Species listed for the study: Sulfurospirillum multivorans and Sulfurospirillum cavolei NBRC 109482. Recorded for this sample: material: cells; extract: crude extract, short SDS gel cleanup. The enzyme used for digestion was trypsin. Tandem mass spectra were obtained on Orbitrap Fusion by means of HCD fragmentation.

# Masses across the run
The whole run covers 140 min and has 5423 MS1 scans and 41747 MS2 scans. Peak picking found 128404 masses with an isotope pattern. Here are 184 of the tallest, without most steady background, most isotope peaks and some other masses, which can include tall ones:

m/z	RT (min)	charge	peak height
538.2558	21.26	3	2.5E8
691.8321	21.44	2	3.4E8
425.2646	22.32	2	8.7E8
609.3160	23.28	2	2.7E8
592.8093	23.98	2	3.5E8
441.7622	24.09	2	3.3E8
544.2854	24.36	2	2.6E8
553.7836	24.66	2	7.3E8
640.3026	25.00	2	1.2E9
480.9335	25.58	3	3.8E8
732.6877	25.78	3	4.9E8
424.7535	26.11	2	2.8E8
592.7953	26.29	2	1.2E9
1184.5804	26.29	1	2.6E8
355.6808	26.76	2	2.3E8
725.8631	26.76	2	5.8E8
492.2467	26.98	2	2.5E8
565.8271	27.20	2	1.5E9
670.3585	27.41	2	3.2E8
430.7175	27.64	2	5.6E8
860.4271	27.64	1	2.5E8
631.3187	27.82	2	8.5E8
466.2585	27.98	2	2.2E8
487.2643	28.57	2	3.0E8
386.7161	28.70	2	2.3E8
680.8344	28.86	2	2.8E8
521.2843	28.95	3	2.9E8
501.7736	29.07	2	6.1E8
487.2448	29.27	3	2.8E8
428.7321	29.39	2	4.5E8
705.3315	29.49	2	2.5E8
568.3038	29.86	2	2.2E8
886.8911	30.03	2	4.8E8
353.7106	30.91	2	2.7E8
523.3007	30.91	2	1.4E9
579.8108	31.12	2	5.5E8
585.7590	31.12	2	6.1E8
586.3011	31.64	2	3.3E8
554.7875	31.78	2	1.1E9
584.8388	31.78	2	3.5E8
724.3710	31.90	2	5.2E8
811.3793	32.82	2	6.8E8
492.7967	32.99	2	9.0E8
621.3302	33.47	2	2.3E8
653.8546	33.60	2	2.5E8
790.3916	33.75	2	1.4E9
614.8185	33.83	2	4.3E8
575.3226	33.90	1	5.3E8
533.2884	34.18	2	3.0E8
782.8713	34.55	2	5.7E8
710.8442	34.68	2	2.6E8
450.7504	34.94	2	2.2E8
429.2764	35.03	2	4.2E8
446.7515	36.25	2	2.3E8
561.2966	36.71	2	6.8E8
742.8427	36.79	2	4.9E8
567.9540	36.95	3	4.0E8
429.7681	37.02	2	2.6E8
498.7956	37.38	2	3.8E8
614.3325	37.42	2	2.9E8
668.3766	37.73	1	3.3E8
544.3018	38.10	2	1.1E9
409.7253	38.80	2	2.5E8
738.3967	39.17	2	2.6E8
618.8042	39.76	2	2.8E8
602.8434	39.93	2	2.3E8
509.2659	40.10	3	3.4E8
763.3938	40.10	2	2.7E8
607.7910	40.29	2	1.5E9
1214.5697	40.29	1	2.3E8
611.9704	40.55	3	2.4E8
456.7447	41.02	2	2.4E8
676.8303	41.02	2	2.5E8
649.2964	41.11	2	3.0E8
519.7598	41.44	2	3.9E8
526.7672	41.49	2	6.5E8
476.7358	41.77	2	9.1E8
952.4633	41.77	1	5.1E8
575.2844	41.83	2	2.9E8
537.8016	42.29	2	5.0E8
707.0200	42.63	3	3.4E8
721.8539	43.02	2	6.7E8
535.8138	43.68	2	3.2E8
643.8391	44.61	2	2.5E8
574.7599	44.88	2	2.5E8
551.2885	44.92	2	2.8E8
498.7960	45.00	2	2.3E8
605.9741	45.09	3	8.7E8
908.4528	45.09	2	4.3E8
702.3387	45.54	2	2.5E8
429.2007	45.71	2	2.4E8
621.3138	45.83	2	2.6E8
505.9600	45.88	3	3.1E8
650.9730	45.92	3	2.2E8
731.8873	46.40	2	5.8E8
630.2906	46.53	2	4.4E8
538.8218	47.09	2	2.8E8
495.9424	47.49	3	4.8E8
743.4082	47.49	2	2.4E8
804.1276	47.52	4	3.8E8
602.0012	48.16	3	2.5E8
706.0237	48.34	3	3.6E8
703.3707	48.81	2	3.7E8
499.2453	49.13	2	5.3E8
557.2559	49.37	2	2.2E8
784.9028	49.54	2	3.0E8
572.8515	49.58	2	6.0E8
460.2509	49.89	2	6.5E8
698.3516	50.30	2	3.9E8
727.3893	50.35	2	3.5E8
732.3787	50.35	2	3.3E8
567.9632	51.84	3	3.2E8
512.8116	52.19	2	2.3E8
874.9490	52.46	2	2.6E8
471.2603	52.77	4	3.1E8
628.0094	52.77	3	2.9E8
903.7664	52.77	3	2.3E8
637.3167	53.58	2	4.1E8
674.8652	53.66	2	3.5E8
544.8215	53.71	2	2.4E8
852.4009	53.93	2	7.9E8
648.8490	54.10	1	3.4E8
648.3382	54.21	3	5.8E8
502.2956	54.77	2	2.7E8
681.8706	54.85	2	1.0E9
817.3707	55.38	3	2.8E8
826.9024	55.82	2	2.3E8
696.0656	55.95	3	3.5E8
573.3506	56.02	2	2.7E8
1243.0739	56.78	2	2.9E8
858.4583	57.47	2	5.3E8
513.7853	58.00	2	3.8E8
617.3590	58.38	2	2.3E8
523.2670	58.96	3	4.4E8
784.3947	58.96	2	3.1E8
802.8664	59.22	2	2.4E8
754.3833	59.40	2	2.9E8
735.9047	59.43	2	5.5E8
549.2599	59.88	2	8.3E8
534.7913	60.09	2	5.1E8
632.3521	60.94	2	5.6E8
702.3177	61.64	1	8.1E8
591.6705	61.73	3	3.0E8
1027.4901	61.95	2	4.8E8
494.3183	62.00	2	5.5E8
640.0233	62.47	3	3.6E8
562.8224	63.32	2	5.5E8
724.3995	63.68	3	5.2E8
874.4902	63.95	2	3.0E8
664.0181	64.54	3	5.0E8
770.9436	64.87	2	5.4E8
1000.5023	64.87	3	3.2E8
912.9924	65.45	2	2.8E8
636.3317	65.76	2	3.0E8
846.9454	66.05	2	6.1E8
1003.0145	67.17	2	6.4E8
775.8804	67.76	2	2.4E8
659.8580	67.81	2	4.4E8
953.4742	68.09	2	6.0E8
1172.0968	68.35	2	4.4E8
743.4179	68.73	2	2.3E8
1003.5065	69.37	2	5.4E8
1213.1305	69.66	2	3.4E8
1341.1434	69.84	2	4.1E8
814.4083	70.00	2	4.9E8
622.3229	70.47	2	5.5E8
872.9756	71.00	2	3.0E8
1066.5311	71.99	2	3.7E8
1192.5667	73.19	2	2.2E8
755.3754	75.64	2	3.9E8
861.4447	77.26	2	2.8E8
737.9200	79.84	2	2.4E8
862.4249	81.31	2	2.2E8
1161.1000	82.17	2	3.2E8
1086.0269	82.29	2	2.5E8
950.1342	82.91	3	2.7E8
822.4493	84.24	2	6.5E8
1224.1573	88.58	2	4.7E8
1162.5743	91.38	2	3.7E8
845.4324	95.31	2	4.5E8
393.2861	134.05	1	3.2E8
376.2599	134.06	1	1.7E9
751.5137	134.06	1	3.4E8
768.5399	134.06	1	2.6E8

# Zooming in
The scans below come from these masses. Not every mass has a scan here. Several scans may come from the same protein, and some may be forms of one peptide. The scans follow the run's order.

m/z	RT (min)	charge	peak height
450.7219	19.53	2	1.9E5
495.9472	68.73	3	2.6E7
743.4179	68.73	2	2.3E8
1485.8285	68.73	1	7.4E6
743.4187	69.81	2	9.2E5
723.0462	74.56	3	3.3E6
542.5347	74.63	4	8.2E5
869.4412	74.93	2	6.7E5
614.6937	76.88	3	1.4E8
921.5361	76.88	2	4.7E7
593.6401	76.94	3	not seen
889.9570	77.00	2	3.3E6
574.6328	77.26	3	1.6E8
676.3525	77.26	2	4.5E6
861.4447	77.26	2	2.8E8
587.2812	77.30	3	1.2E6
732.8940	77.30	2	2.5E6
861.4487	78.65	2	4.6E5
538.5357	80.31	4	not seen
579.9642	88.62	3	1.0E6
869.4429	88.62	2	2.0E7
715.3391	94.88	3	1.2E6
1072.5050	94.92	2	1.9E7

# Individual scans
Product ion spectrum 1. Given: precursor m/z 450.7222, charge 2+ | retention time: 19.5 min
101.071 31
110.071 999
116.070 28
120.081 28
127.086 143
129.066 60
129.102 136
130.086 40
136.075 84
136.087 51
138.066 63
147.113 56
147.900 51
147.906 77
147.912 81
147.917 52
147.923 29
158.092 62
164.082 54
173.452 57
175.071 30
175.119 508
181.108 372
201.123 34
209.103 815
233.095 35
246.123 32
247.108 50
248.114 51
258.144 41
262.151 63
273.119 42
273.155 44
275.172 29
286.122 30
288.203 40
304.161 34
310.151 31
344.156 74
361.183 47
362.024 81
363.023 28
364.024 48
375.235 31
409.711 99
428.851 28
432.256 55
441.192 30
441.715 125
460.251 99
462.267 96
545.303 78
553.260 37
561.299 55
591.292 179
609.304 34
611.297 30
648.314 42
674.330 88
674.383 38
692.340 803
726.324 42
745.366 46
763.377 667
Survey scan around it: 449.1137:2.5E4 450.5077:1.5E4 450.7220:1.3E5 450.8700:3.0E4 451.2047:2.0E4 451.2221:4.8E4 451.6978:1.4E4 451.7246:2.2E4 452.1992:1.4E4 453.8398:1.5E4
Best hit: HATMVADR
Posterior probability: 99%
Protein: Ferritin-like protein (SMUL_1347, A0AA86DXX3)
Assigned peaks: 175.119 (y1), 361.183 (y3), 460.251 (y4), 591.292 (y5), 692.340 (y6), 763.377 (y7), 209.103 (b2), 310.151 (b3), 441.192 (b4), 611.297 (b6), 726.324 (b7), 158.092 (y1-NH3), 273.119 (y2-NH3), 344.156 (y3-NH3), 674.330 (y6-H2O), 745.366 (y7-H2O), 181.108 (a2), 441.715 (precursor-H2O^2), 233.095 (TM internal), 110.071 (Imm-H)

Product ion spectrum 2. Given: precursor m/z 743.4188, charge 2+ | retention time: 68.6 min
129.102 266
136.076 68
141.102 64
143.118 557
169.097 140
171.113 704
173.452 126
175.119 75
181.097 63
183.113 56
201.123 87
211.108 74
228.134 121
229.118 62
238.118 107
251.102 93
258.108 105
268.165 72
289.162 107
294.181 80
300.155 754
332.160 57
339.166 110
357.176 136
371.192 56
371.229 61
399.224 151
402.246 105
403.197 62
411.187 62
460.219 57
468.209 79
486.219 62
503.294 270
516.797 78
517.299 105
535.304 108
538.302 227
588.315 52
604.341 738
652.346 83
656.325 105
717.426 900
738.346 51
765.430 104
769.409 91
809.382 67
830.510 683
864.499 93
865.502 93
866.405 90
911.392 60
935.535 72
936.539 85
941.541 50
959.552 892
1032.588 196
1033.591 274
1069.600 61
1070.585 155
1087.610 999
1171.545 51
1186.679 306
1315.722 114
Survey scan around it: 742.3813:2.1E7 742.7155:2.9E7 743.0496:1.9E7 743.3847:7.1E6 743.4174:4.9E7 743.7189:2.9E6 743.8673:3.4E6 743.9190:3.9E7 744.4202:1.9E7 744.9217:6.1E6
Best hit: GIEVQEIITTLNR
Posterior probability: 99%
Protein: Ferritin-like protein (SMUL_1347, A0AA86DXX3)
Assigned peaks: 175.119 (y1), 289.162 (y2), 402.246 (y3), 503.294 (y4), 604.341 (y5), 717.426 (y6), 830.510 (y7), 959.552 (y8), 1087.610 (y9), 1186.679 (y10), 1315.722 (y11), 171.113 (b2), 300.155 (b3), 399.224 (b4), 656.325 (b6), 769.409 (b7), 941.541 (y8-H2O), 1069.600 (y9-H2O), 1070.585 (y9-NH3), 535.304 (y9-H2O^2), 143.118 (a2), 371.229 (a4), 201.123 (EV-CO internal), 211.108 (EV-H2O internal), 228.134 (VQ internal), 229.118 (EV internal), 258.108 (QE internal), 339.166 (EVQ-H2O internal), 357.176 (EVQ internal), 371.192 (QEI internal), 486.219 (EVQE internal)
Likely interfering peptide: DYKPYAAGPTEPAVLNPFFK (3+), giving 294.181 (y2), 538.302 (y4), 652.346 (y5), 738.346 (b6), 765.430 (y6), 809.382 (b7), 864.499 (y7), 866.405 (b8), 935.535 (y8), 1032.588 (y9)

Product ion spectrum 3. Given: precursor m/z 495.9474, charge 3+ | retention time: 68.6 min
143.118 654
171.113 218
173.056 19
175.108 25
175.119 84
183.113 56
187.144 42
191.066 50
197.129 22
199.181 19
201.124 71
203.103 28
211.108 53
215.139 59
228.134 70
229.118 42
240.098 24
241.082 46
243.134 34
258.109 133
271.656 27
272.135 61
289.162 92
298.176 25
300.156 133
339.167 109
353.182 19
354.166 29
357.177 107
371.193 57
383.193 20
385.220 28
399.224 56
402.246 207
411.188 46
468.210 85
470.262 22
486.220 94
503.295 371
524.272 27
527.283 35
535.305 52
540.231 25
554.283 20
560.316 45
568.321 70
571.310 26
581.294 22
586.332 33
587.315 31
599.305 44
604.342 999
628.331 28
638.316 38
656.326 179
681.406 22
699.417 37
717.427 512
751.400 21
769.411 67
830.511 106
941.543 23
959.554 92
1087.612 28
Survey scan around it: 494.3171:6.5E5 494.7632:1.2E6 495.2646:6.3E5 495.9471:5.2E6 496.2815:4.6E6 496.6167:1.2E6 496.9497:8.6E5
The same neutral mass as scan 2, at another charge and at about the same time. Recurring here: that scan's y2, y3, y4, y5, y6, y7, y8 and y9.
Best hit: GIEVQEIITTLNR
Posterior probability: 99%
Protein: Ferritin-like protein (SMUL_1347, A0AA86DXX3)
Assigned peaks: 175.119 (y1), 289.162 (y2), 402.246 (y3), 503.295 (y4), 604.342 (y5), 717.427 (y6), 830.511 (y7), 959.554 (y8), 1087.612 (y9), 171.113 (b2), 300.156 (b3), 399.224 (b4), 527.283 (b5), 656.326 (b6), 769.411 (b7), 272.135 (y2-NH3), 385.220 (y3-NH3), 586.332 (y5-H2O), 587.315 (y5-NH3), 699.417 (y6-H2O), 941.543 (y8-H2O), 535.305 (y9-H2O^2), 638.316 (b6-H2O), 751.400 (b7-H2O), 143.118 (a2), 628.331 (a6), 175.108 (TT-CO internal), 187.144 (IT-CO internal), 197.129 (IT-H2O internal), 201.124 (EV-CO internal), 203.103 (TT internal), 211.108 (EV-H2O internal), 215.139 (IT internal), 228.134 (VQ internal), 229.118 (EV internal), 240.098 (QE-H2O internal), 243.134 (IE internal), 258.109 (QE internal), 339.167 (EVQ-H2O internal), 353.182 (QEI-H2O internal), 357.177 (EVQ internal), 371.193 (QEI internal), 470.262 (IEVQ internal), 486.220 (EVQE internal)

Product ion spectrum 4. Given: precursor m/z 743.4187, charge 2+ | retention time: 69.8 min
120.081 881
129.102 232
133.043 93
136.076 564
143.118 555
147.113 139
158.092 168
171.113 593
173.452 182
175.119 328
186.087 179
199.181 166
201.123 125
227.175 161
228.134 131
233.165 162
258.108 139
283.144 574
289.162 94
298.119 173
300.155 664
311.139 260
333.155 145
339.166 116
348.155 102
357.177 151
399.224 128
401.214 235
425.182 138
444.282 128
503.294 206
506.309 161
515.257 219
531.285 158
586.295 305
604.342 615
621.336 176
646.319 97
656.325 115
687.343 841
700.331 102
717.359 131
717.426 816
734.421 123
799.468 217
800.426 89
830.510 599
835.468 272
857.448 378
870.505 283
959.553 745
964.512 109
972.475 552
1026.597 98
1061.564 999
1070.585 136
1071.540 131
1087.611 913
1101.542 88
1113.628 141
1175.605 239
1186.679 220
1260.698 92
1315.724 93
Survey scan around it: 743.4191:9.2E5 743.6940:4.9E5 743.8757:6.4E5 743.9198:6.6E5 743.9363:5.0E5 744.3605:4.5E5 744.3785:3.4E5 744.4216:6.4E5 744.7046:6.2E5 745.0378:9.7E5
The same precursor as scan 2. Recurring here: that scan's y4, y5, y6, y7, y8, y9, y10 and y11.
Best hit: GIEVQEIITTLNR
Posterior probability: 99%
Protein: Ferritin-like protein (SMUL_1347, A0AA86DXX3)
Assigned peaks: 175.119 (y1), 289.162 (y2), 503.294 (y4), 604.342 (y5), 717.426 (y6), 830.510 (y7), 959.553 (y8), 1087.611 (y9), 1186.679 (y10), 1315.724 (y11), 171.113 (b2), 300.155 (b3), 399.224 (b4), 656.325 (b6), 158.092 (y1-NH3), 1070.585 (y9-NH3), 143.118 (a2), 339.166 (EVQ-H2O internal), 357.177 (EVQ internal)
Likely interfering peptide: FYNPETLDFLAR (2+), giving 311.139 (b2), 425.182 (b3), 506.309 (y4), 621.336 (y5), 734.421 (y6), 835.468 (y7), 964.512 (y8), 1061.564 (y9), 1175.605 (y10)

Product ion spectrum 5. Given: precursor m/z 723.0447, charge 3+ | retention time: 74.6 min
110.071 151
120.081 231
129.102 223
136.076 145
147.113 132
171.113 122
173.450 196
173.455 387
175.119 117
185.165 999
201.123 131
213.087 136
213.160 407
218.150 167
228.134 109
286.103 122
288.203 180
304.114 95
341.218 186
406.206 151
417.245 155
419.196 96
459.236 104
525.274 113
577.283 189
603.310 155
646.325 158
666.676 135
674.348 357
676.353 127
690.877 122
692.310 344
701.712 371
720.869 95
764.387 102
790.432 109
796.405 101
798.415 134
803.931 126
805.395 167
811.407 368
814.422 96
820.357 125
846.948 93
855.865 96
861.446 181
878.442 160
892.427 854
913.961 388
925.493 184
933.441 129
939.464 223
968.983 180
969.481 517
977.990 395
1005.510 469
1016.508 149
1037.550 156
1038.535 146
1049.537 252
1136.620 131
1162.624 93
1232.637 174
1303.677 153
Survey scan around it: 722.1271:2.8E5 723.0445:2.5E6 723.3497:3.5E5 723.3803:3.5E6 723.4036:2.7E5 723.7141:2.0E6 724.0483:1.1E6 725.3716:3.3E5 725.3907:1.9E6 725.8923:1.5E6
Best hit: GLM(ox)KDAAIAELVQHAADELR
Posterior probability: 99%
Protein: Ferritin-like protein (SMUL_1347, A0AA86DXX3)
Assigned peaks: 175.119 (y1), 288.203 (y2), 417.245 (y3), 603.310 (y5), 674.348 (y6), 811.407 (y7), 406.206 (y7^2), 939.464 (y8), 1038.535 (y9), 676.353 (y12^2), 803.931 (y15^2), 861.446 (y16^2), 925.493 (y17^2), 171.113 (b2), 1016.508 (b10), 798.415 (b8-H2O), 701.712 (precursor-CH4SO^3), 110.071 (Imm-H)
Likely interfering peptide: LVQAEVSHANILSIDTEEAK (3+), giving 147.113 (y1), 213.160 (b2), 218.150 (y2), 341.218 (b3), 577.283 (y5), 692.310 (y6), 805.395 (y7), 892.427 (y8), 1005.510 (y9), 1049.537 (b10), 1162.624 (b11), 1232.637 (y11), 1303.677 (y12)

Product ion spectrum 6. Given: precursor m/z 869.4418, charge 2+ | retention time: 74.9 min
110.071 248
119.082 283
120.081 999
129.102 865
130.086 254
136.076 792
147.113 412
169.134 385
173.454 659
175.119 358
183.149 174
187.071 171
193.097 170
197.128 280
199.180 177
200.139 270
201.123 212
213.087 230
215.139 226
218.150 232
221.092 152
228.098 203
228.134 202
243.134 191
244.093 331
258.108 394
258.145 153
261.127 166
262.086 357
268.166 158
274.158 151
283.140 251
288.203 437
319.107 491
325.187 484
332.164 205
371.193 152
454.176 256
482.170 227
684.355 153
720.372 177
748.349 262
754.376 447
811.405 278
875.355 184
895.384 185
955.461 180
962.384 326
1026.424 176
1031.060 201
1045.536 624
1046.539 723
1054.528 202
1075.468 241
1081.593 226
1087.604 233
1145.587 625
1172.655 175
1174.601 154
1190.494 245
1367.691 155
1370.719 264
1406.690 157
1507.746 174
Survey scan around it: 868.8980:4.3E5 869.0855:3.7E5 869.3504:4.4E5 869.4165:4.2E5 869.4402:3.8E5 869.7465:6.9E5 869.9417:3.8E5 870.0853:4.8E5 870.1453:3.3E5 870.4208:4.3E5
Best hit: not identified

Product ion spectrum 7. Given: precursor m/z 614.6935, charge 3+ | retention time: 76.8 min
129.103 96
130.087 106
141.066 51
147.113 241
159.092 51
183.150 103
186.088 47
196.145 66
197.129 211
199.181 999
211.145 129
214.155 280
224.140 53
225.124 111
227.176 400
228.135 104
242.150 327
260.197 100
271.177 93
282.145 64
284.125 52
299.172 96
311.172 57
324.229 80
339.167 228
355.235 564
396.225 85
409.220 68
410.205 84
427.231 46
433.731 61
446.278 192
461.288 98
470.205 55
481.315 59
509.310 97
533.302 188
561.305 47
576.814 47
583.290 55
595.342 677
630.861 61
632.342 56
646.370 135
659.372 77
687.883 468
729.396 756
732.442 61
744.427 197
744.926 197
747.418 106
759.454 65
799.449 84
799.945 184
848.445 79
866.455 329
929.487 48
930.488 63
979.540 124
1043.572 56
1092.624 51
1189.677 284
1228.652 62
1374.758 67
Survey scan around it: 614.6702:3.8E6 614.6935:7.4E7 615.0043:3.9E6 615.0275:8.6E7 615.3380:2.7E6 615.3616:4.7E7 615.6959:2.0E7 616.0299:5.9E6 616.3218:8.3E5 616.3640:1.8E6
Best hit: IIQLGGAPLLHPADWLK
Posterior probability: 99%
Protein: Ferritin-like protein (SMUL_1347, A0AA86DXX3)
Assigned peaks: 147.113 (y1), 260.197 (y2), 446.278 (y3), 561.305 (y4), 632.342 (y5), 729.396 (y6), 866.455 (y7), 433.731 (y7^2), 979.540 (y8), 1092.624 (y9), 1189.677 (y10), 595.342 (y10^2), 630.861 (y11^2), 659.372 (y12^2), 1374.758 (y13), 687.883 (y13^2), 744.427 (y14^2), 227.176 (b2), 355.235 (b3), 129.103 (y1-H2O), 130.087 (y1-NH3), 848.445 (y7-H2O), 799.449 (y15-H2O^2), 799.945 (y15-NH3^2), 732.442 (b8-H2O), 199.181 (a2), 183.150 (PL-CO internal), 186.088 (GGA internal), 211.145 (PL internal), 214.155 (IQ-CO internal), 228.135 (LGG internal), 242.150 (IQ internal), 284.125 (PAD internal), 299.172 (QLG internal), 324.229 (PLL internal), 461.288 (PLLH internal), 470.205 (PADW internal), 583.290 (PADWL internal), 159.092 (Imm-W), 744.926 (y14^2 13C)

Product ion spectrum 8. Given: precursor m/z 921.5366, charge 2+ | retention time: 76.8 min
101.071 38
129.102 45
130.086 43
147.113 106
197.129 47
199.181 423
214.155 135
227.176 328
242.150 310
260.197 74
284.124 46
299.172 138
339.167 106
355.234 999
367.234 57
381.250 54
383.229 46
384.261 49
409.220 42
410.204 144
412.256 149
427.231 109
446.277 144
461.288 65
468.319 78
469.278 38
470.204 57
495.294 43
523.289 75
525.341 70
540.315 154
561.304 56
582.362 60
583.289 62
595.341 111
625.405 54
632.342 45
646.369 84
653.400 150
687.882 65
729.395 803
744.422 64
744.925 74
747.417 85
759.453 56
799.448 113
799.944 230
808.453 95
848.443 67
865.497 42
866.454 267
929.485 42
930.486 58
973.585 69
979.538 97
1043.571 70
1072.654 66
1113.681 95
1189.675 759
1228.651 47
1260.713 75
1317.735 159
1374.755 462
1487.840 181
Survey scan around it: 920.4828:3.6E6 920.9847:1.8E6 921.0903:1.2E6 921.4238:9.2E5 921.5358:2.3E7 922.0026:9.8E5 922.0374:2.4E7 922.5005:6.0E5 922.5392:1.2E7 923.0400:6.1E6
The same neutral mass as scan 7, at another charge and at about the same time. Recurring here: that scan's y6, y7, y8, y10, y10^2, y13, y13^2 and y14^2.
Best hit: IIQLGGAPLLHPADWLK
Posterior probability: 99%
Protein: Ferritin-like protein (SMUL_1347, A0AA86DXX3)
Assigned peaks: 147.113 (y1), 260.197 (y2), 446.277 (y3), 561.304 (y4), 632.342 (y5), 729.395 (y6), 866.454 (y7), 979.538 (y8), 1189.675 (y10), 595.341 (y10^2), 1260.713 (y11), 1317.735 (y12), 1374.755 (y13), 687.882 (y13^2), 1487.840 (y14), 744.422 (y14^2), 808.453 (y15^2), 227.176 (b2), 355.234 (b3), 468.319 (b4), 525.341 (b5), 582.362 (b6), 653.400 (b7), 1113.681 (b11), 129.102 (y1-H2O), 130.086 (y1-NH3), 848.443 (y7-H2O), 799.448 (y15-H2O^2), 799.944 (y15-NH3^2), 199.181 (a2), 625.405 (a7), 214.155 (IQ-CO internal), 242.150 (IQ internal), 284.124 (PAD internal), 299.172 (QLG internal), 412.256 (IQLG internal), 461.288 (PLLH internal), 470.204 (PADW internal), 583.289 (PADWL internal), 101.071 (Imm-Q), 744.925 (y14^2 13C)

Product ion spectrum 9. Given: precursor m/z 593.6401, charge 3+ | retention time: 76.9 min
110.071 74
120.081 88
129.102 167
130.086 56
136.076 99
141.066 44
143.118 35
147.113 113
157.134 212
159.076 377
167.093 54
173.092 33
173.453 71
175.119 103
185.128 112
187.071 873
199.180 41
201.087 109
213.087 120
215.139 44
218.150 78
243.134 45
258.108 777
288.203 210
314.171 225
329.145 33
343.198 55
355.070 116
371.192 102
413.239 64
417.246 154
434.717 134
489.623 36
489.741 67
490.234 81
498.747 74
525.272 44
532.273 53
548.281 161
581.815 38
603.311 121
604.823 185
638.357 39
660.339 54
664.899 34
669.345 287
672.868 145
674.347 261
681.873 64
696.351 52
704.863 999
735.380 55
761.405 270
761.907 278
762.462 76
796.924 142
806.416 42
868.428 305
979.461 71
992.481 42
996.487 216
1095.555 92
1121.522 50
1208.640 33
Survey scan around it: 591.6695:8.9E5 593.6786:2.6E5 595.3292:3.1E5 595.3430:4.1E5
Compared with scan 5, the neutral mass is about 388.21 Da lighter. The peaks in common include that scan's y1, y2, y3, y5 and y6.
Best hit: DAAIAELVQH(cam)AADELR
Posterior probability: 90%
Protein: Ferritin-like protein (SMUL_1347, A0AA86DXX3)
Assigned peaks: 175.119 (y1), 288.203 (y2), 417.246 (y3), 532.273 (y4), 603.311 (y5), 674.347 (y6), 868.428 (y7), 434.717 (y7^2), 996.487 (y8), 498.747 (y8^2), 1095.555 (y9), 548.281 (y9^2), 1208.640 (y10), 604.823 (y10^2), 669.345 (y11^2), 704.863 (y12^2), 761.405 (y13^2), 796.924 (y14^2), 187.071 (b2), 258.108 (b3), 371.192 (b4), 979.461 (y8-NH3), 489.741 (y8-H2O^2), 490.234 (y8-NH3^2), 660.339 (y11-H2O^2), 696.351 (y12-NH3^2), 159.076 (a2), 343.198 (a4), 157.134 (AI-CO internal), 173.092 (AE-CO internal), 185.128 (AI internal), 201.087 (AE internal), 215.139 (EL-CO internal), 243.134 (EL internal), 314.171 (IAE internal), 413.239 (AELV internal), 110.071 (Imm-H), 761.907 (y13^2 13C)

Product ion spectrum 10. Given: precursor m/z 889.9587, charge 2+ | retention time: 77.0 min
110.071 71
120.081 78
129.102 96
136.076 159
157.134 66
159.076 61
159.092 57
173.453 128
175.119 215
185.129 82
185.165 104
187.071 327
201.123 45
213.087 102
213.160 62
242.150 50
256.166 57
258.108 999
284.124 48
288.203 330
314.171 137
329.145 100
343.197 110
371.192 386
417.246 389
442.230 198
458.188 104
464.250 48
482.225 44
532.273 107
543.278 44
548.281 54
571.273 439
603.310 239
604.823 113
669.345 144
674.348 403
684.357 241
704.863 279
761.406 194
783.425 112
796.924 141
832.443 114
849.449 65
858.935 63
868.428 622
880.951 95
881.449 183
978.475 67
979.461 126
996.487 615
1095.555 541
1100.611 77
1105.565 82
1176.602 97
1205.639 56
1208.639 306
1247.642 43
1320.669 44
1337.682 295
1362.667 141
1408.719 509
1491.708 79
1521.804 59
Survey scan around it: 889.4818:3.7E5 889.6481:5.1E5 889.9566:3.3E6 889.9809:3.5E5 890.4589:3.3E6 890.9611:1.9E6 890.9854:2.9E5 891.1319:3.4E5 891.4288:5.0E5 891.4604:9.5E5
The same neutral mass as scan 9, in a different charge state and at about the same time. The peaks in common include that scan's y9, y9^2, y10, y10^2, y11^2, y12^2, y13^2 and y14^2.
Best hit: DAAIAELVQH(cam)AADELR
Posterior probability: 90%
Protein: Ferritin-like protein (SMUL_1347, A0AA86DXX3)
Assigned peaks: 175.119 (y1), 288.203 (y2), 417.246 (y3), 532.273 (y4), 603.310 (y5), 674.348 (y6), 868.428 (y7), 996.487 (y8), 1095.555 (y9), 548.281 (y9^2), 1208.639 (y10), 604.823 (y10^2), 1337.682 (y11), 669.345 (y11^2), 1408.719 (y12), 704.863 (y12^2), 1521.804 (y13), 761.406 (y13^2), 796.924 (y14^2), 832.443 (y15^2), 187.071 (b2), 258.108 (b3), 371.192 (b4), 442.230 (b5), 571.273 (b6), 684.357 (b7), 783.425 (b8), 1105.565 (b10), 1176.602 (b11), 1247.642 (b12), 1362.667 (b13), 1491.708 (b14), 978.475 (y8-H2O), 979.461 (y8-NH3), 159.076 (a2), 343.197 (a4), 543.278 (a6), 880.951 (precursor-H2O^2), 881.449 (precursor-NH3^2), 157.134 (AI-CO internal), 185.129 (AI internal), 185.165 (LV-CO internal), 213.160 (LV internal), 256.166 (AAI internal), 314.171 (IAE internal), 110.071 (Imm-H)

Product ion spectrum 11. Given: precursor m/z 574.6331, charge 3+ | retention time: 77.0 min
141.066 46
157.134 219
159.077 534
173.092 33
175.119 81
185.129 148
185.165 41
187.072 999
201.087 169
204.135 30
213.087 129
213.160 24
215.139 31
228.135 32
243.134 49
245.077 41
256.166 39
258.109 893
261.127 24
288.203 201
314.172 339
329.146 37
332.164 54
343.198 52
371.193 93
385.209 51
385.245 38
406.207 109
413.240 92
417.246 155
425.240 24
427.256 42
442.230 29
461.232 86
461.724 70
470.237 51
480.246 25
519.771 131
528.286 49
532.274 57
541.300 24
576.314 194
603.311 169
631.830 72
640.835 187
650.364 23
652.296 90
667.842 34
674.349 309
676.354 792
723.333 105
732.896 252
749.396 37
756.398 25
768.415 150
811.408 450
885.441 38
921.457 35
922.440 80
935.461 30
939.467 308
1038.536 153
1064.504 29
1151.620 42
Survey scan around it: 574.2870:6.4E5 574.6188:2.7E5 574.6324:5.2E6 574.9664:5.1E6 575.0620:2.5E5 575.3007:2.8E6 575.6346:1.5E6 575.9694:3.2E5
Compared with scan 9, this peptide measures about 57.02 Da lighter. The peaks in common include scan 9's b3, b4, y1, y2, y3, y4, y5 and y6. Moved by the same mass, divided by the ion's charge: scan 9's y7 to 811.408, y7^2 to 406.207, y8 to 939.467, y8^2 to 470.237, y9 to 1038.536.
Best hit: DAAIAELVQHAADELR
Posterior probability: 99%
Protein: Ferritin-like protein (SMUL_1347, A0AA86DXX3)
Assigned peaks: 175.119 (y1), 288.203 (y2), 417.246 (y3), 532.274 (y4), 603.311 (y5), 674.349 (y6), 811.408 (y7), 406.207 (y7^2), 939.467 (y8), 470.237 (y8^2), 1038.536 (y9), 519.771 (y9^2), 1151.620 (y10), 576.314 (y10^2), 640.835 (y11^2), 676.354 (y12^2), 732.896 (y13^2), 768.415 (y14^2), 187.072 (b2), 258.109 (b3), 371.193 (b4), 442.230 (b5), 921.457 (y8-H2O), 922.440 (y8-NH3), 461.232 (y8-H2O^2), 461.724 (y8-NH3^2), 631.830 (y11-H2O^2), 667.842 (y12-NH3^2), 159.077 (a2), 343.198 (a4), 157.134 (AI-CO internal), 173.092 (AE-CO internal), 185.129 (AI internal), 185.165 (LV-CO internal), 201.087 (AE internal), 213.160 (LV internal), 215.139 (EL-CO internal), 228.135 (VQ internal), 243.134 (EL internal), 245.077 (DE internal), 256.166 (AAI internal), 314.172 (IAE internal), 385.209 (AIAE internal), 413.240 (AELV internal), 427.256 (IAEL internal)

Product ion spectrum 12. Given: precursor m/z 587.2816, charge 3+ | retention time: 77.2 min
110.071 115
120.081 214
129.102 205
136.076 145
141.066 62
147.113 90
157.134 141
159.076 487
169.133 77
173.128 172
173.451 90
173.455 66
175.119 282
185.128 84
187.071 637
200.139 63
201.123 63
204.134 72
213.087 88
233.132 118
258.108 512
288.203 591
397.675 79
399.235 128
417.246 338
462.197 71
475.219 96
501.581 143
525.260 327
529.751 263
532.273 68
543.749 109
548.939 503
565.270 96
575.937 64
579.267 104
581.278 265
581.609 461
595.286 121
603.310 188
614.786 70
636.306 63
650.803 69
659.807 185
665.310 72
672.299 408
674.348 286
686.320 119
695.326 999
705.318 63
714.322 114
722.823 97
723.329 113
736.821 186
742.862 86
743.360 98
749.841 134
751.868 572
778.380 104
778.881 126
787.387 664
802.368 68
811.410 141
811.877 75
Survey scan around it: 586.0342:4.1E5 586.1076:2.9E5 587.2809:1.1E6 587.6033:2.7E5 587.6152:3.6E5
Relative to scan 9, the neutral mass is about 19.08 Da lighter. The peaks in common include scan 9's b2, b3, y1, y2, y3, y4, y5 and y6. Moved by the same mass, divided by the ion's charge: that scan's y11^2 to 659.807, y12^2 to 695.326, y13^2 to 751.868, y14^2 to 787.387.
Best hit: DAAIAELVQHAADELR with a calcium ion in place of two protons (+37.947 Da) (unlocalised)
Posterior probability: 90%
Protein: Ferritin-like protein (SMUL_1347, A0AA86DXX3)
Assigned peaks: 175.119 (y1), 288.203 (y2), 417.246 (y3), 532.273 (y4), 603.310 (y5), 674.348 (y6), 811.410 (y7), 659.807 (y11^2), 695.326 (y12^2), 751.868 (y13^2), 501.581 (y13^3), 787.387 (y14^2), 525.260 (y14^3), 548.939 (y15^3), 187.071 (b2), 258.108 (b3), 543.749 (b10^2), 579.267 (b11^2), 614.786 (b12^2), 672.299 (b13^2), 736.821 (b14^2), 399.235 (y3-H2O), 650.803 (y11-H2O^2), 686.320 (y12-H2O^2), 742.862 (y13-H2O^2), 743.360 (y13-NH3^2), 778.380 (y14-H2O^2), 778.881 (y14-NH3^2), 159.076 (a2), 581.278 (precursor-H2O^3), 581.609 (precursor-NH3^3), 157.134 (AI-CO internal), 185.128 (AI internal), 110.071 (Imm-H)

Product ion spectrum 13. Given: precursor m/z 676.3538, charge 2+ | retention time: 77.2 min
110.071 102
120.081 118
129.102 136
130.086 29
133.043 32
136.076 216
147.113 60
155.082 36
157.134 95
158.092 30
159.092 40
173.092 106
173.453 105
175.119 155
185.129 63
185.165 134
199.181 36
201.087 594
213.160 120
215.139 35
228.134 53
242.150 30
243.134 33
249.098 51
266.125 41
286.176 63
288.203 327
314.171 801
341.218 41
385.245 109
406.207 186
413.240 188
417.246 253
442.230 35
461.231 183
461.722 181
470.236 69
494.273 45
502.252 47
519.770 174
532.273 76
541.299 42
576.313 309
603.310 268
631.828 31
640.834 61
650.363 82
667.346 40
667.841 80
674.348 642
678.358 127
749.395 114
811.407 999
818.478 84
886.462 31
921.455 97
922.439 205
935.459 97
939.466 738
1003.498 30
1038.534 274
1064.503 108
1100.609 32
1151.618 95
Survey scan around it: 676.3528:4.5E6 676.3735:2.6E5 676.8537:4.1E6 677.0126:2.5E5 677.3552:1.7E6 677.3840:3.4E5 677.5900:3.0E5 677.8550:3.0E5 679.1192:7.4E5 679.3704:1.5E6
Relative to scan 11, the neutral mass is about 370.18 Da lighter. The two peak together, so the shorter may have broken off the longer in the ion source. Shared peaks include scan 11's y7^2, y8, y8^2, y9, y9^2, y10, y10^2 and y11^2.
Best hit: AELVQHAADELR
Posterior probability: 99%
Protein: Ferritin-like protein (SMUL_1347, A0AA86DXX3)
Assigned peaks: 175.119 (y1), 288.203 (y2), 417.246 (y3), 532.273 (y4), 603.310 (y5), 674.348 (y6), 811.407 (y7), 406.207 (y7^2), 939.466 (y8), 470.236 (y8^2), 1038.534 (y9), 519.770 (y9^2), 1151.618 (y10), 576.313 (y10^2), 640.834 (y11^2), 201.087 (b2), 314.171 (b3), 413.240 (b4), 541.299 (b5), 678.358 (b6), 749.395 (b7), 935.459 (b9), 1064.503 (b10), 158.092 (y1-NH3), 921.455 (y8-H2O), 922.439 (y8-NH3), 461.231 (y8-H2O^2), 461.722 (y8-NH3^2), 631.828 (y11-H2O^2), 173.092 (a2), 286.176 (a3), 385.245 (a4), 650.363 (a6), 667.346 (precursor-H2O^2), 667.841 (precursor-NH3^2), 185.165 (LV-CO internal), 213.160 (LV internal), 215.139 (EL-CO internal), 228.134 (VQ internal), 243.134 (EL internal), 266.125 (QH internal), 341.218 (LVQ internal), 110.071 (Imm-H)

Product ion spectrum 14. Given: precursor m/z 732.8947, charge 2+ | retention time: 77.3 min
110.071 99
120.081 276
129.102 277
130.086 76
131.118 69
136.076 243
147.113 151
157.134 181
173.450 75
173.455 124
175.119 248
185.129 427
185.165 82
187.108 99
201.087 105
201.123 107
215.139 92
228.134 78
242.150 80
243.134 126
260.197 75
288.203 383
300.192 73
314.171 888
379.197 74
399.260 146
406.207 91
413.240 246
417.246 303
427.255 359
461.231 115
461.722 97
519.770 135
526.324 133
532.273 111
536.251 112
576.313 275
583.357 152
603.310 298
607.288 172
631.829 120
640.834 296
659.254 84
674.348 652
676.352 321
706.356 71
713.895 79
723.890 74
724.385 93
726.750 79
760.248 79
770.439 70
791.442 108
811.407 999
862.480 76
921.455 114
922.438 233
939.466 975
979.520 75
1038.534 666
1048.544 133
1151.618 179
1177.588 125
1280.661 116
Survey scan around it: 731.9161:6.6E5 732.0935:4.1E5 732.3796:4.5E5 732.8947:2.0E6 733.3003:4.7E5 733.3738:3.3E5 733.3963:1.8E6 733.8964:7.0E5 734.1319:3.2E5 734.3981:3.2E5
Against scan 13, the neutral mass is about 113.08 Da heavier. The peaks in common include scan 13's y7, y7^2, y8, y9, y9^2, y10, y10^2 and y11^2. Shifted by that mass: scan 13's b2 to 314.171 (b3 here), b3 to 427.255 (b4 here), b4 to 526.324 (b5 here), b6 to 791.442 (b7 here), b7 to 862.480 (b8 here).
Best hit: IAELVQHAADELR
Posterior probability: 99%
Protein: Ferritin-like protein (SMUL_1347, A0AA86DXX3)
Assigned peaks: 175.119 (y1), 288.203 (y2), 417.246 (y3), 532.273 (y4), 603.310 (y5), 674.348 (y6), 811.407 (y7), 406.207 (y7^2), 939.466 (y8), 1038.534 (y9), 519.770 (y9^2), 1151.618 (y10), 576.313 (y10^2), 1280.661 (y11), 640.834 (y11^2), 676.352 (y12^2), 185.129 (b2), 314.171 (b3), 427.255 (b4), 526.324 (b5), 791.442 (b7), 862.480 (b8), 1048.544 (b10), 1177.588 (b11), 921.455 (y8-H2O), 922.438 (y8-NH3), 461.231 (y8-H2O^2), 461.722 (y8-NH3^2), 631.829 (y11-H2O^2), 157.134 (a2), 399.260 (a4), 723.890 (precursor-H2O^2), 724.385 (precursor-NH3^2), 201.087 (AE internal), 215.139 (EL-CO internal), 228.134 (VQ internal), 243.134 (EL internal), 413.240 (AELV internal), 110.071 (Imm-H)

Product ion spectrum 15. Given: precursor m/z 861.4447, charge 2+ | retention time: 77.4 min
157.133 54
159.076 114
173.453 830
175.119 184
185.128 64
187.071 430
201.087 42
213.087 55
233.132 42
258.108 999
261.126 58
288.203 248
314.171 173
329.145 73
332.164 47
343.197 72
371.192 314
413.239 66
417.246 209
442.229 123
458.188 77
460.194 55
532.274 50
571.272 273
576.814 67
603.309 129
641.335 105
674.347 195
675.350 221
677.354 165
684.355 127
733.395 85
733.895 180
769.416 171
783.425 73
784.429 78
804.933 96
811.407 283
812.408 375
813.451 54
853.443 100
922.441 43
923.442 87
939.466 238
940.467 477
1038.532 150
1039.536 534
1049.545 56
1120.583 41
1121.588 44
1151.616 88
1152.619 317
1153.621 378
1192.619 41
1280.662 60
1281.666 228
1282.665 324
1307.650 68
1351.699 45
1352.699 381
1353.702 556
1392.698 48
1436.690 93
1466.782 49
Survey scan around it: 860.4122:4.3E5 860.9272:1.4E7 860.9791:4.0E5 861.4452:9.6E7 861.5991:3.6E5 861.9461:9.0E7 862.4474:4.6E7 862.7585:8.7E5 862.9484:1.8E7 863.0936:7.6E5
Same neutral mass as scan 11, in a different charge state and at about the same time. The peaks in common include scan 11's y3, y4, y5, y6, y7, y8, y9 and y10.
Best hit: DAAIAELVQHAADELR
Posterior probability: 99%
Protein: Ferritin-like protein (SMUL_1347, A0AA86DXX3)
Assigned peaks: 175.119 (y1), 288.203 (y2), 417.246 (y3), 532.274 (y4), 603.309 (y5), 674.347 (y6), 811.407 (y7), 939.466 (y8), 1038.532 (y9), 1151.616 (y10), 1280.662 (y11), 1351.699 (y12), 187.071 (b2), 258.108 (b3), 371.192 (b4), 442.229 (b5), 571.272 (b6), 684.355 (b7), 783.425 (b8), 922.441 (y8-NH3), 159.076 (a2), 343.197 (a4), 314.171 (IAE internal), 413.239 (AELV internal)

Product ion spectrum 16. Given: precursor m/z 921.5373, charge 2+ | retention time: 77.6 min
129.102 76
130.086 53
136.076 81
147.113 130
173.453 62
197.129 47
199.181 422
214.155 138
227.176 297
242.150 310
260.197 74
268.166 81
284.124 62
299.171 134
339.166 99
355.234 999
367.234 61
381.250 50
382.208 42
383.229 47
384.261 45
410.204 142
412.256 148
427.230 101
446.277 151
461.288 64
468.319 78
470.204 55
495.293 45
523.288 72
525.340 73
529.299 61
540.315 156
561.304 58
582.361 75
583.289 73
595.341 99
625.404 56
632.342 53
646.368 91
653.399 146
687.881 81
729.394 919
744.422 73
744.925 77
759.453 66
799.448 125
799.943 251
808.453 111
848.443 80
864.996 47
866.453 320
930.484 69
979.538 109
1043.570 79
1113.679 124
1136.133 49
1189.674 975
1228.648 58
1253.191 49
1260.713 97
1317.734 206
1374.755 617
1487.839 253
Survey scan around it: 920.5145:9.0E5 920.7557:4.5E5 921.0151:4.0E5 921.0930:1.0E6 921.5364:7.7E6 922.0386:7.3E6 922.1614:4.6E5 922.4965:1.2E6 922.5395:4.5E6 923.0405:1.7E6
Same neutral mass as scan 7, in a different charge state. Shared peaks include scan 7's y6, y7, y8, y10, y10^2, y13, y13^2 and y14^2.
Best hit: IIQLGGAPLLHPADWLK
Posterior probability: 99%
Protein: Ferritin-like protein (SMUL_1347, A0AA86DXX3)
Assigned peaks: 147.113 (y1), 260.197 (y2), 446.277 (y3), 561.304 (y4), 632.342 (y5), 729.394 (y6), 866.453 (y7), 979.538 (y8), 1189.674 (y10), 595.341 (y10^2), 1260.713 (y11), 1317.734 (y12), 1374.755 (y13), 687.881 (y13^2), 1487.839 (y14), 744.422 (y14^2), 808.453 (y15^2), 864.996 (y16^2), 227.176 (b2), 355.234 (b3), 468.319 (b4), 525.340 (b5), 582.361 (b6), 653.399 (b7), 1113.679 (b11), 129.102 (y1-H2O), 130.086 (y1-NH3), 848.443 (y7-H2O), 799.448 (y15-H2O^2), 799.943 (y15-NH3^2), 199.181 (a2), 625.404 (a7), 214.155 (IQ-CO internal), 242.150 (IQ internal), 284.124 (PAD internal), 299.171 (QLG internal), 412.256 (IQLG internal), 461.288 (PLLH internal), 470.204 (PADW internal), 583.289 (PADWL internal), 744.925 (y14^2 13C)

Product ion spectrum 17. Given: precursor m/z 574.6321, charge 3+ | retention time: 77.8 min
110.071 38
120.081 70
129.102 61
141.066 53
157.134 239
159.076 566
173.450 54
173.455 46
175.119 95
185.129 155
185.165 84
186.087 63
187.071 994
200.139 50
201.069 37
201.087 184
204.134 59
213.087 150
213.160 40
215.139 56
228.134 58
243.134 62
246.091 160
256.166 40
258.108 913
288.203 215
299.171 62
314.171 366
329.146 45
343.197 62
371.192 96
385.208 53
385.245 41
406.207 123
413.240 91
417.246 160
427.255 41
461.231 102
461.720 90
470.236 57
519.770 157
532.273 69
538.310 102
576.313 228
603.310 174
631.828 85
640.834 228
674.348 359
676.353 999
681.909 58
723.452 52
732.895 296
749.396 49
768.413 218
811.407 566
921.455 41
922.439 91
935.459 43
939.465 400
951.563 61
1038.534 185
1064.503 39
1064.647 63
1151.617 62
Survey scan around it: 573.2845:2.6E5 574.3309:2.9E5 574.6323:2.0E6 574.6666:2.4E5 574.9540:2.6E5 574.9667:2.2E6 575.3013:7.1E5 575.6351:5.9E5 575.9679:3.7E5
The same neutral mass as scan 15, in a different charge state and at about the same time. The peaks in common include that scan's y3, y4, y5, y6, y7, y8, y9 and y10.
Best hit: DAAIAELVQHAADELR
Posterior probability: 99%
Protein: Ferritin-like protein (SMUL_1347, A0AA86DXX3)
Assigned peaks: 175.119 (y1), 288.203 (y2), 417.246 (y3), 532.273 (y4), 603.310 (y5), 674.348 (y6), 811.407 (y7), 406.207 (y7^2), 939.465 (y8), 470.236 (y8^2), 1038.534 (y9), 519.770 (y9^2), 1151.617 (y10), 576.313 (y10^2), 640.834 (y11^2), 676.353 (y12^2), 732.895 (y13^2), 768.413 (y14^2), 187.071 (b2), 258.108 (b3), 371.192 (b4), 921.455 (y8-H2O), 922.439 (y8-NH3), 461.231 (y8-H2O^2), 461.720 (y8-NH3^2), 631.828 (y11-H2O^2), 159.076 (a2), 343.197 (a4), 157.134 (AI-CO internal), 185.129 (AI internal), 185.165 (LV-CO internal), 200.139 (VQ-CO internal), 201.087 (AE internal), 213.160 (LV internal), 215.139 (EL-CO internal), 228.134 (VQ internal), 243.134 (EL internal), 256.166 (AAI internal), 314.171 (IAE internal), 385.208 (AIAE internal), 413.240 (AELV internal), 427.255 (IAEL internal), 110.071 (Imm-H)

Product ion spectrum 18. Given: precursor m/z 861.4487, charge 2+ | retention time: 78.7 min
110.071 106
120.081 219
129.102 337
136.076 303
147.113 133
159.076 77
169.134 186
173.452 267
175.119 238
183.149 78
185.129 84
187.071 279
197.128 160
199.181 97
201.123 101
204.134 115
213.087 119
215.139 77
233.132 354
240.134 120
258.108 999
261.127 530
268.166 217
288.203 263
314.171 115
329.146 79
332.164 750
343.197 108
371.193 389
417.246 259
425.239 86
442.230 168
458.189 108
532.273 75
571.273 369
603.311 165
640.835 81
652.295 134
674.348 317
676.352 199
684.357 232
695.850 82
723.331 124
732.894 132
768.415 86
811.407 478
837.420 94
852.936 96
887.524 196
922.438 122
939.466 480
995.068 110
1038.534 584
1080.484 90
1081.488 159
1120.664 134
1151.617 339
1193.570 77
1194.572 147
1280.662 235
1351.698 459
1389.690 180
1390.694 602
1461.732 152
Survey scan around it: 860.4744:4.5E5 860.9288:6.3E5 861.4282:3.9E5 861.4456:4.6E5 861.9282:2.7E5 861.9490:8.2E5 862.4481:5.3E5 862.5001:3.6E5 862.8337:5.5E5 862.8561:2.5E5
Same neutral mass as scan 11, at another charge, but 2 min later. The peaks in common include scan 11's y7, y8, y9, y10, y11^2, y12^2, y13^2 and y14^2.
Best hit: DAAIAELVQHAADELR
Posterior probability: 99%
Protein: Ferritin-like protein (SMUL_1347, A0AA86DXX3)
Assigned peaks: 175.119 (y1), 288.203 (y2), 417.246 (y3), 532.273 (y4), 603.311 (y5), 674.348 (y6), 811.407 (y7), 939.466 (y8), 1038.534 (y9), 1151.617 (y10), 1280.662 (y11), 640.835 (y11^2), 1351.698 (y12), 676.352 (y12^2), 732.894 (y13^2), 768.415 (y14^2), 187.071 (b2), 258.108 (b3), 371.193 (b4), 442.230 (b5), 571.273 (b6), 684.357 (b7), 922.438 (y8-NH3), 159.076 (a2), 343.197 (a4), 852.936 (precursor-NH3^2), 185.129 (AI internal), 314.171 (IAE internal), 110.071 (Imm-H)

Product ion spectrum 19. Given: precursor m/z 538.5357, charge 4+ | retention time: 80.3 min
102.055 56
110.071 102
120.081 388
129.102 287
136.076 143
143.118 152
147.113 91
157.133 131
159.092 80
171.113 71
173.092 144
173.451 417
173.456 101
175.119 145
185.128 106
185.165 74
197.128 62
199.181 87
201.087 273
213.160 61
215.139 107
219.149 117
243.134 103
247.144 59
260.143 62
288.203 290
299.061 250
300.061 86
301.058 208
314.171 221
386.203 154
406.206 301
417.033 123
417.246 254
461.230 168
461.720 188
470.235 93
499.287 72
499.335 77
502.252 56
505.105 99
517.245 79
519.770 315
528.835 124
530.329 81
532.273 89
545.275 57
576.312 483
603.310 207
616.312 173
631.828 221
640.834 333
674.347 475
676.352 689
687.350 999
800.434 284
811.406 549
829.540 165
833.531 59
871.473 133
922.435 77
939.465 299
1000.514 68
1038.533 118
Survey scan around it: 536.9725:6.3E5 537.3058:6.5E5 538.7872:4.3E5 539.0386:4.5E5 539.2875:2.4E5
Against scan 5, the neutral mass is about 16.00 Da lighter. Shared peaks include scan 5's y3, y5, y6, y7, y7^2, y8, y9 and y12^2. Shifted by that mass: scan 5's b10 to 1000.514.
Best hit: GLMKDAAIAELVQHAADELR
Posterior probability: 99%
Protein: Ferritin-like protein (SMUL_1347, A0AA86DXX3)
Assigned peaks: 175.119 (y1), 288.203 (y2), 417.246 (y3), 532.273 (y4), 603.310 (y5), 674.347 (y6), 811.406 (y7), 406.206 (y7^2), 939.465 (y8), 470.235 (y8^2), 1038.533 (y9), 519.770 (y9^2), 576.312 (y10^2), 640.834 (y11^2), 676.352 (y12^2), 171.113 (b2), 545.275 (b5), 616.312 (b6), 687.350 (b7), 800.434 (b8), 871.473 (b9), 1000.514 (b10), 922.435 (y8-NH3), 461.230 (y8-H2O^2), 461.720 (y8-NH3^2), 631.828 (y11-H2O^2), 143.118 (a2), 157.133 (AI-CO internal), 173.092 (AE-CO internal), 185.128 (AI internal), 185.165 (LV-CO internal), 201.087 (AE internal), 213.160 (LV internal), 215.139 (EL-CO internal), 243.134 (EL internal), 260.143 (MK internal), 314.171 (IAE internal), 386.203 (KDAA internal), 102.055 (Imm-E), 110.071 (Imm-H)

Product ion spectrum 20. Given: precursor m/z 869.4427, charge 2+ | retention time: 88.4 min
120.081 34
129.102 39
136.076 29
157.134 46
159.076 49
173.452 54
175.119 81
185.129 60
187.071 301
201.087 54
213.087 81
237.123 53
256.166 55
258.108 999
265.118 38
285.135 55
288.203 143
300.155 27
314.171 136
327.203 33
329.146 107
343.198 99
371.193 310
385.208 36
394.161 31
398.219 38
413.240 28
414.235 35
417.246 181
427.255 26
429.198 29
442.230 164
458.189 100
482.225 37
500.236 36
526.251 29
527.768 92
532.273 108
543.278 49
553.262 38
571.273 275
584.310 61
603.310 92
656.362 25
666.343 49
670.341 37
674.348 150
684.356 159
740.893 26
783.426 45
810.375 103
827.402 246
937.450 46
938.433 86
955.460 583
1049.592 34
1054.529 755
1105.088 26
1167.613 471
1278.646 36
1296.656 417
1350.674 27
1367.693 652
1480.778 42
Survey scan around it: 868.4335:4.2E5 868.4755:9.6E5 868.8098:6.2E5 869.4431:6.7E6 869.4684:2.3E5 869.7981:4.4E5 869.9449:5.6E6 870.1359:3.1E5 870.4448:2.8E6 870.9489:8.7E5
Compared with scan 18, the neutral mass is about 15.99 Da heavier. Recurring here: that scan's b6, b7, y1, y2, y3, y4, y5 and y6. Moved by the same mass: that scan's y7 to 827.402, y8 to 955.460, y9 to 1054.529, y10 to 1167.613, y11 to 1296.656.
Best hit: DAAIAELVQH(ox)AADELR
Posterior probability: 90%
Protein: Ferritin-like protein (SMUL_1347, A0AA86DXX3)
Assigned peaks: 175.119 (y1), 288.203 (y2), 417.246 (y3), 532.273 (y4), 603.310 (y5), 674.348 (y6), 827.402 (y7), 955.460 (y8), 1054.529 (y9), 527.768 (y9^2), 1167.613 (y10), 584.310 (y10^2), 1296.656 (y11), 1367.693 (y12), 1480.778 (y13), 740.893 (y13^2), 187.071 (b2), 258.108 (b3), 371.193 (b4), 442.230 (b5), 571.273 (b6), 684.356 (b7), 783.426 (b8), 810.375 (y7-NH3), 937.450 (y8-H2O), 938.433 (y8-NH3), 1278.646 (y11-H2O), 1350.674 (y12-NH3), 553.262 (b6-H2O), 666.343 (b7-H2O), 159.076 (a2), 343.198 (a4), 414.235 (a5), 543.278 (a6), 656.362 (a7), 157.134 (AI-CO internal), 185.129 (AI internal), 201.087 (AE internal), 256.166 (AAI internal), 314.171 (IAE internal), 327.203 (AAIA internal), 385.208 (AIAE internal), 413.240 (AELV internal), 427.255 (IAEL internal), 429.198 (ADEL internal)

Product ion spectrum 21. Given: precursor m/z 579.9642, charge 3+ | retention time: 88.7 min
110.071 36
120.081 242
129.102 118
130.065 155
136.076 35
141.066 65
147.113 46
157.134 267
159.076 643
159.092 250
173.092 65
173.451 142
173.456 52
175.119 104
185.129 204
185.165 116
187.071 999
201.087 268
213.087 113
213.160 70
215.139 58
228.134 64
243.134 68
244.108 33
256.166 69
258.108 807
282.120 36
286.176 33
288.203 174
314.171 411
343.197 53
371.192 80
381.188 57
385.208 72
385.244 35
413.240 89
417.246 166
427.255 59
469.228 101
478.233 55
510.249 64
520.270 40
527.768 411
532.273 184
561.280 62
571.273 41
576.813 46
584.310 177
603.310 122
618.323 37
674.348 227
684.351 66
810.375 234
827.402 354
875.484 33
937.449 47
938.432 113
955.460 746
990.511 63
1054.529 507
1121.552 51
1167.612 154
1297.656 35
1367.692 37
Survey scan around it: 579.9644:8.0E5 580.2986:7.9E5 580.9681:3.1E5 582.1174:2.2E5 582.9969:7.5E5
The same neutral mass as scan 20, in a different charge state and at about the same time. Recurring here: scan 20's y6, y7, y8, y9, y9^2, y10, y10^2 and y12.
Best hit: DAAIAELVQH(ox)AADELR
Posterior probability: 90%
Protein: Ferritin-like protein (SMUL_1347, A0AA86DXX3)
Assigned peaks: 175.119 (y1), 288.203 (y2), 417.246 (y3), 532.273 (y4), 603.310 (y5), 674.348 (y6), 827.402 (y7), 955.460 (y8), 478.233 (y8^2), 1054.529 (y9), 527.768 (y9^2), 1167.612 (y10), 584.310 (y10^2), 1367.692 (y12), 187.071 (b2), 258.108 (b3), 371.192 (b4), 571.273 (b6), 684.351 (b7), 810.375 (y7-NH3), 937.449 (y8-H2O), 938.432 (y8-NH3), 469.228 (y8-H2O^2), 159.076 (a2), 343.197 (a4), 157.134 (AI-CO internal), 173.092 (AE-CO internal), 185.129 (AI internal), 185.165 (LV-CO internal), 201.087 (AE internal), 213.160 (LV internal), 215.139 (EL-CO internal), 228.134 (VQ internal), 243.134 (EL internal), 256.166 (AAI internal), 282.120 (QH(ox) internal), 314.171 (IAE internal), 381.188 (VQH(ox) internal), 385.208 (AIAE internal), 413.240 (AELV internal), 427.255 (IAEL internal), 110.071 (Imm-H)

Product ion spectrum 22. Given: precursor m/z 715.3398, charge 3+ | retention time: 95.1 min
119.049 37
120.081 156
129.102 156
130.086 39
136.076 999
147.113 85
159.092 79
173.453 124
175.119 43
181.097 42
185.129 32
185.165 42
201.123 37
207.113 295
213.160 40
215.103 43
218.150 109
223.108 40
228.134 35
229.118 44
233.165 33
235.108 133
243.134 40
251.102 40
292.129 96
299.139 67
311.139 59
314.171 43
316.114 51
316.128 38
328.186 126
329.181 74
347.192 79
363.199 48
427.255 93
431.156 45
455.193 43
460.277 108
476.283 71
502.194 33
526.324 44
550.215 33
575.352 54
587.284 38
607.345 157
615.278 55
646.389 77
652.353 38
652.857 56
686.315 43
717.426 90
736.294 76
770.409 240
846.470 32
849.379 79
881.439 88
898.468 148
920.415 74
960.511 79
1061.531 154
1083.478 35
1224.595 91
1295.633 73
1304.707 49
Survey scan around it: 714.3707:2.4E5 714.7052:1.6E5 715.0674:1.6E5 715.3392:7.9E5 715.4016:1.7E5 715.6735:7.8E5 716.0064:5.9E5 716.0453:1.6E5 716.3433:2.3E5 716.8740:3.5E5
Best hit: AYADEWLAYYQYFIEAK
Posterior probability: 99%
Protein: Ferritin-like protein (SMUL_1347, A0AA86DXX3)
Assigned peaks: 147.113 (y1), 218.150 (y2), 347.192 (y3), 460.277 (y4), 607.345 (y5), 770.409 (y6), 898.468 (y7), 1061.531 (y8), 1224.595 (y9), 1295.633 (y10), 235.108 (b2), 550.215 (b5), 736.294 (b6), 849.379 (b7), 920.415 (b8), 1083.478 (b9), 129.102 (y1-H2O), 130.086 (y1-NH3), 201.123 (y2-NH3), 329.181 (y3-H2O), 881.439 (y7-NH3), 207.113 (a2), 185.129 (LA internal), 243.134 (IE internal), 292.129 (YQ internal), 311.139 (YF internal), 314.171 (IEA internal), 316.114 (ADE internal), 316.128 (EW internal), 431.156 (DEW internal), 455.193 (YYQ internal), 502.194 (ADEW internal), 120.081 (Imm-F), 136.076 (Imm-Y), 159.092 (Imm-W)
Likely interfering peptide: VDLVVIAEPFVNEAAVLTSR (3+), giving 175.119 (y1), 215.103 (b2), 328.186 (b3), 363.199 (y3), 427.255 (b4), 476.283 (y4), 526.324 (b5), 575.352 (y5), 646.389 (y6), 717.426 (y7), 846.470 (y8), 960.511 (y9)

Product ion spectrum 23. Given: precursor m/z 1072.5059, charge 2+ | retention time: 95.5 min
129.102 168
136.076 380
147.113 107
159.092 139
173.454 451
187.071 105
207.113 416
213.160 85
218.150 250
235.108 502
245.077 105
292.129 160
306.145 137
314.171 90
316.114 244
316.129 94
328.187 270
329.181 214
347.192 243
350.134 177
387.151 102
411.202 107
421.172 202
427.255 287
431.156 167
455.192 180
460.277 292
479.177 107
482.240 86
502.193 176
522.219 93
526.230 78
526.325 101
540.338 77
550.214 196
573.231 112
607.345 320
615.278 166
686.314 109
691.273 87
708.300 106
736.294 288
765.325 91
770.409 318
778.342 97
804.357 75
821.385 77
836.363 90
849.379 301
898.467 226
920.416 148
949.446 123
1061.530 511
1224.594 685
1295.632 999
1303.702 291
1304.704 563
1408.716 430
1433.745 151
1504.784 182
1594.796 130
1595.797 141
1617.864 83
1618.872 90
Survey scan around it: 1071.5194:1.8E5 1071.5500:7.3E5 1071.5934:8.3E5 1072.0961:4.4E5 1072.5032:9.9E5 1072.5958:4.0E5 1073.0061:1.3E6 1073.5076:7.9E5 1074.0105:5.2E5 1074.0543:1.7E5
Same neutral mass as scan 22, in a different charge state and at about the same time. Shared peaks include that scan's y3, y4, y5, y6, y7, y8, y9 and y10.
Best hit: AYADEWLAYYQYFIEAK
Posterior probability: 99%
Protein: Ferritin-like protein (SMUL_1347, A0AA86DXX3)
Assigned peaks: 147.113 (y1), 218.150 (y2), 347.192 (y3), 460.277 (y4), 607.345 (y5), 770.409 (y6), 898.467 (y7), 1061.530 (y8), 1224.594 (y9), 1295.632 (y10), 1408.716 (y11), 1594.796 (y12), 235.108 (b2), 306.145 (b3), 421.172 (b4), 550.214 (b5), 736.294 (b6), 849.379 (b7), 920.416 (b8), 129.102 (y1-H2O), 329.181 (y3-H2O), 207.113 (a2), 522.219 (a5), 708.300 (a6), 821.385 (a7), 187.071 (AD internal), 245.077 (DE internal), 292.129 (YQ internal), 314.171 (IEA internal), 316.114 (ADE internal), 316.129 (EW internal), 350.134 (YAD internal), 431.156 (DEW internal), 455.192 (YYQ internal), 479.177 (YADE internal), 502.193 (ADEW internal), 526.230 (AYYQ internal), 136.076 (Imm-Y), 159.092 (Imm-W), 1595.797 (y12 13C)
Likely interfering peptide: VDLVVIAEPFVNEAAVLTSR (2+), giving 328.187 (b3), 427.255 (b4), 526.325 (b5), 1303.702 (y12)

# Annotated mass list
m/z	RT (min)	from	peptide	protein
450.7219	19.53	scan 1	HATMVADR	Ferritin-like protein (A0AA86DXX3)
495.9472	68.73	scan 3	GIEVQEIITTLNR	Ferritin-like protein (A0AA86DXX3)
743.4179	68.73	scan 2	GIEVQEIITTLNR	Ferritin-like protein (A0AA86DXX3)
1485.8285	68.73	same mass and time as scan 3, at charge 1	GIEVQEIITTLNR	Ferritin-like protein (A0AA86DXX3)
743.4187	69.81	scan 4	GIEVQEIITTLNR	Ferritin-like protein (A0AA86DXX3)
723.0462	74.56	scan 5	GLM(ox)KDAAIAELVQHAADELR	Ferritin-like protein (A0AA86DXX3)
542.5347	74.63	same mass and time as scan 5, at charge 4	GLM(ox)KDAAIAELVQHAADELR	Ferritin-like protein (A0AA86DXX3)
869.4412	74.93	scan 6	unknown	-
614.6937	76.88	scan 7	IIQLGGAPLLHPADWLK	Ferritin-like protein (A0AA86DXX3)
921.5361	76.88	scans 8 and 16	IIQLGGAPLLHPADWLK	Ferritin-like protein (A0AA86DXX3)
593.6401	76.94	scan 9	DAAIAELVQH(cam)AADELR	Ferritin-like protein (A0AA86DXX3)
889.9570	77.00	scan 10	DAAIAELVQH(cam)AADELR	Ferritin-like protein (A0AA86DXX3)
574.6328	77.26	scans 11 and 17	DAAIAELVQHAADELR	Ferritin-like protein (A0AA86DXX3)
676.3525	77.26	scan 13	AELVQHAADELR	Ferritin-like protein (A0AA86DXX3)
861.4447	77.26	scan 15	DAAIAELVQHAADELR	Ferritin-like protein (A0AA86DXX3)
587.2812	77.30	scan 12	DAAIAELVQHAADELR, carrying a calcium ion in place of two protons (+37.947 Da) at an undetermined site	Ferritin-like protein (A0AA86DXX3)
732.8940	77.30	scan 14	IAELVQHAADELR	Ferritin-like protein (A0AA86DXX3)
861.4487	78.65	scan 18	DAAIAELVQHAADELR	Ferritin-like protein (A0AA86DXX3)
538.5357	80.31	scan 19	GLMKDAAIAELVQHAADELR	Ferritin-like protein (A0AA86DXX3)
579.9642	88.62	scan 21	DAAIAELVQH(ox)AADELR	Ferritin-like protein (A0AA86DXX3)
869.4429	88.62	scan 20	DAAIAELVQH(ox)AADELR	Ferritin-like protein (A0AA86DXX3)
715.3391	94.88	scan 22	AYADEWLAYYQYFIEAK	Ferritin-like protein (A0AA86DXX3)
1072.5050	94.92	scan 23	AYADEWLAYYQYFIEAK	Ferritin-like protein (A0AA86DXX3)

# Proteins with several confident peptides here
- Scans 1, 2, 3, 4, 5, 7, 8, 9, 10, 11, 12, 13, 14, 15, 16, 17, 18, 19, 20, 21, 22 and 23: 8 peptides of Ferritin-like protein (SMUL_1347, A0AA86DXX3). These scans cover residues 11-40 and 44-88 of its 171 residues.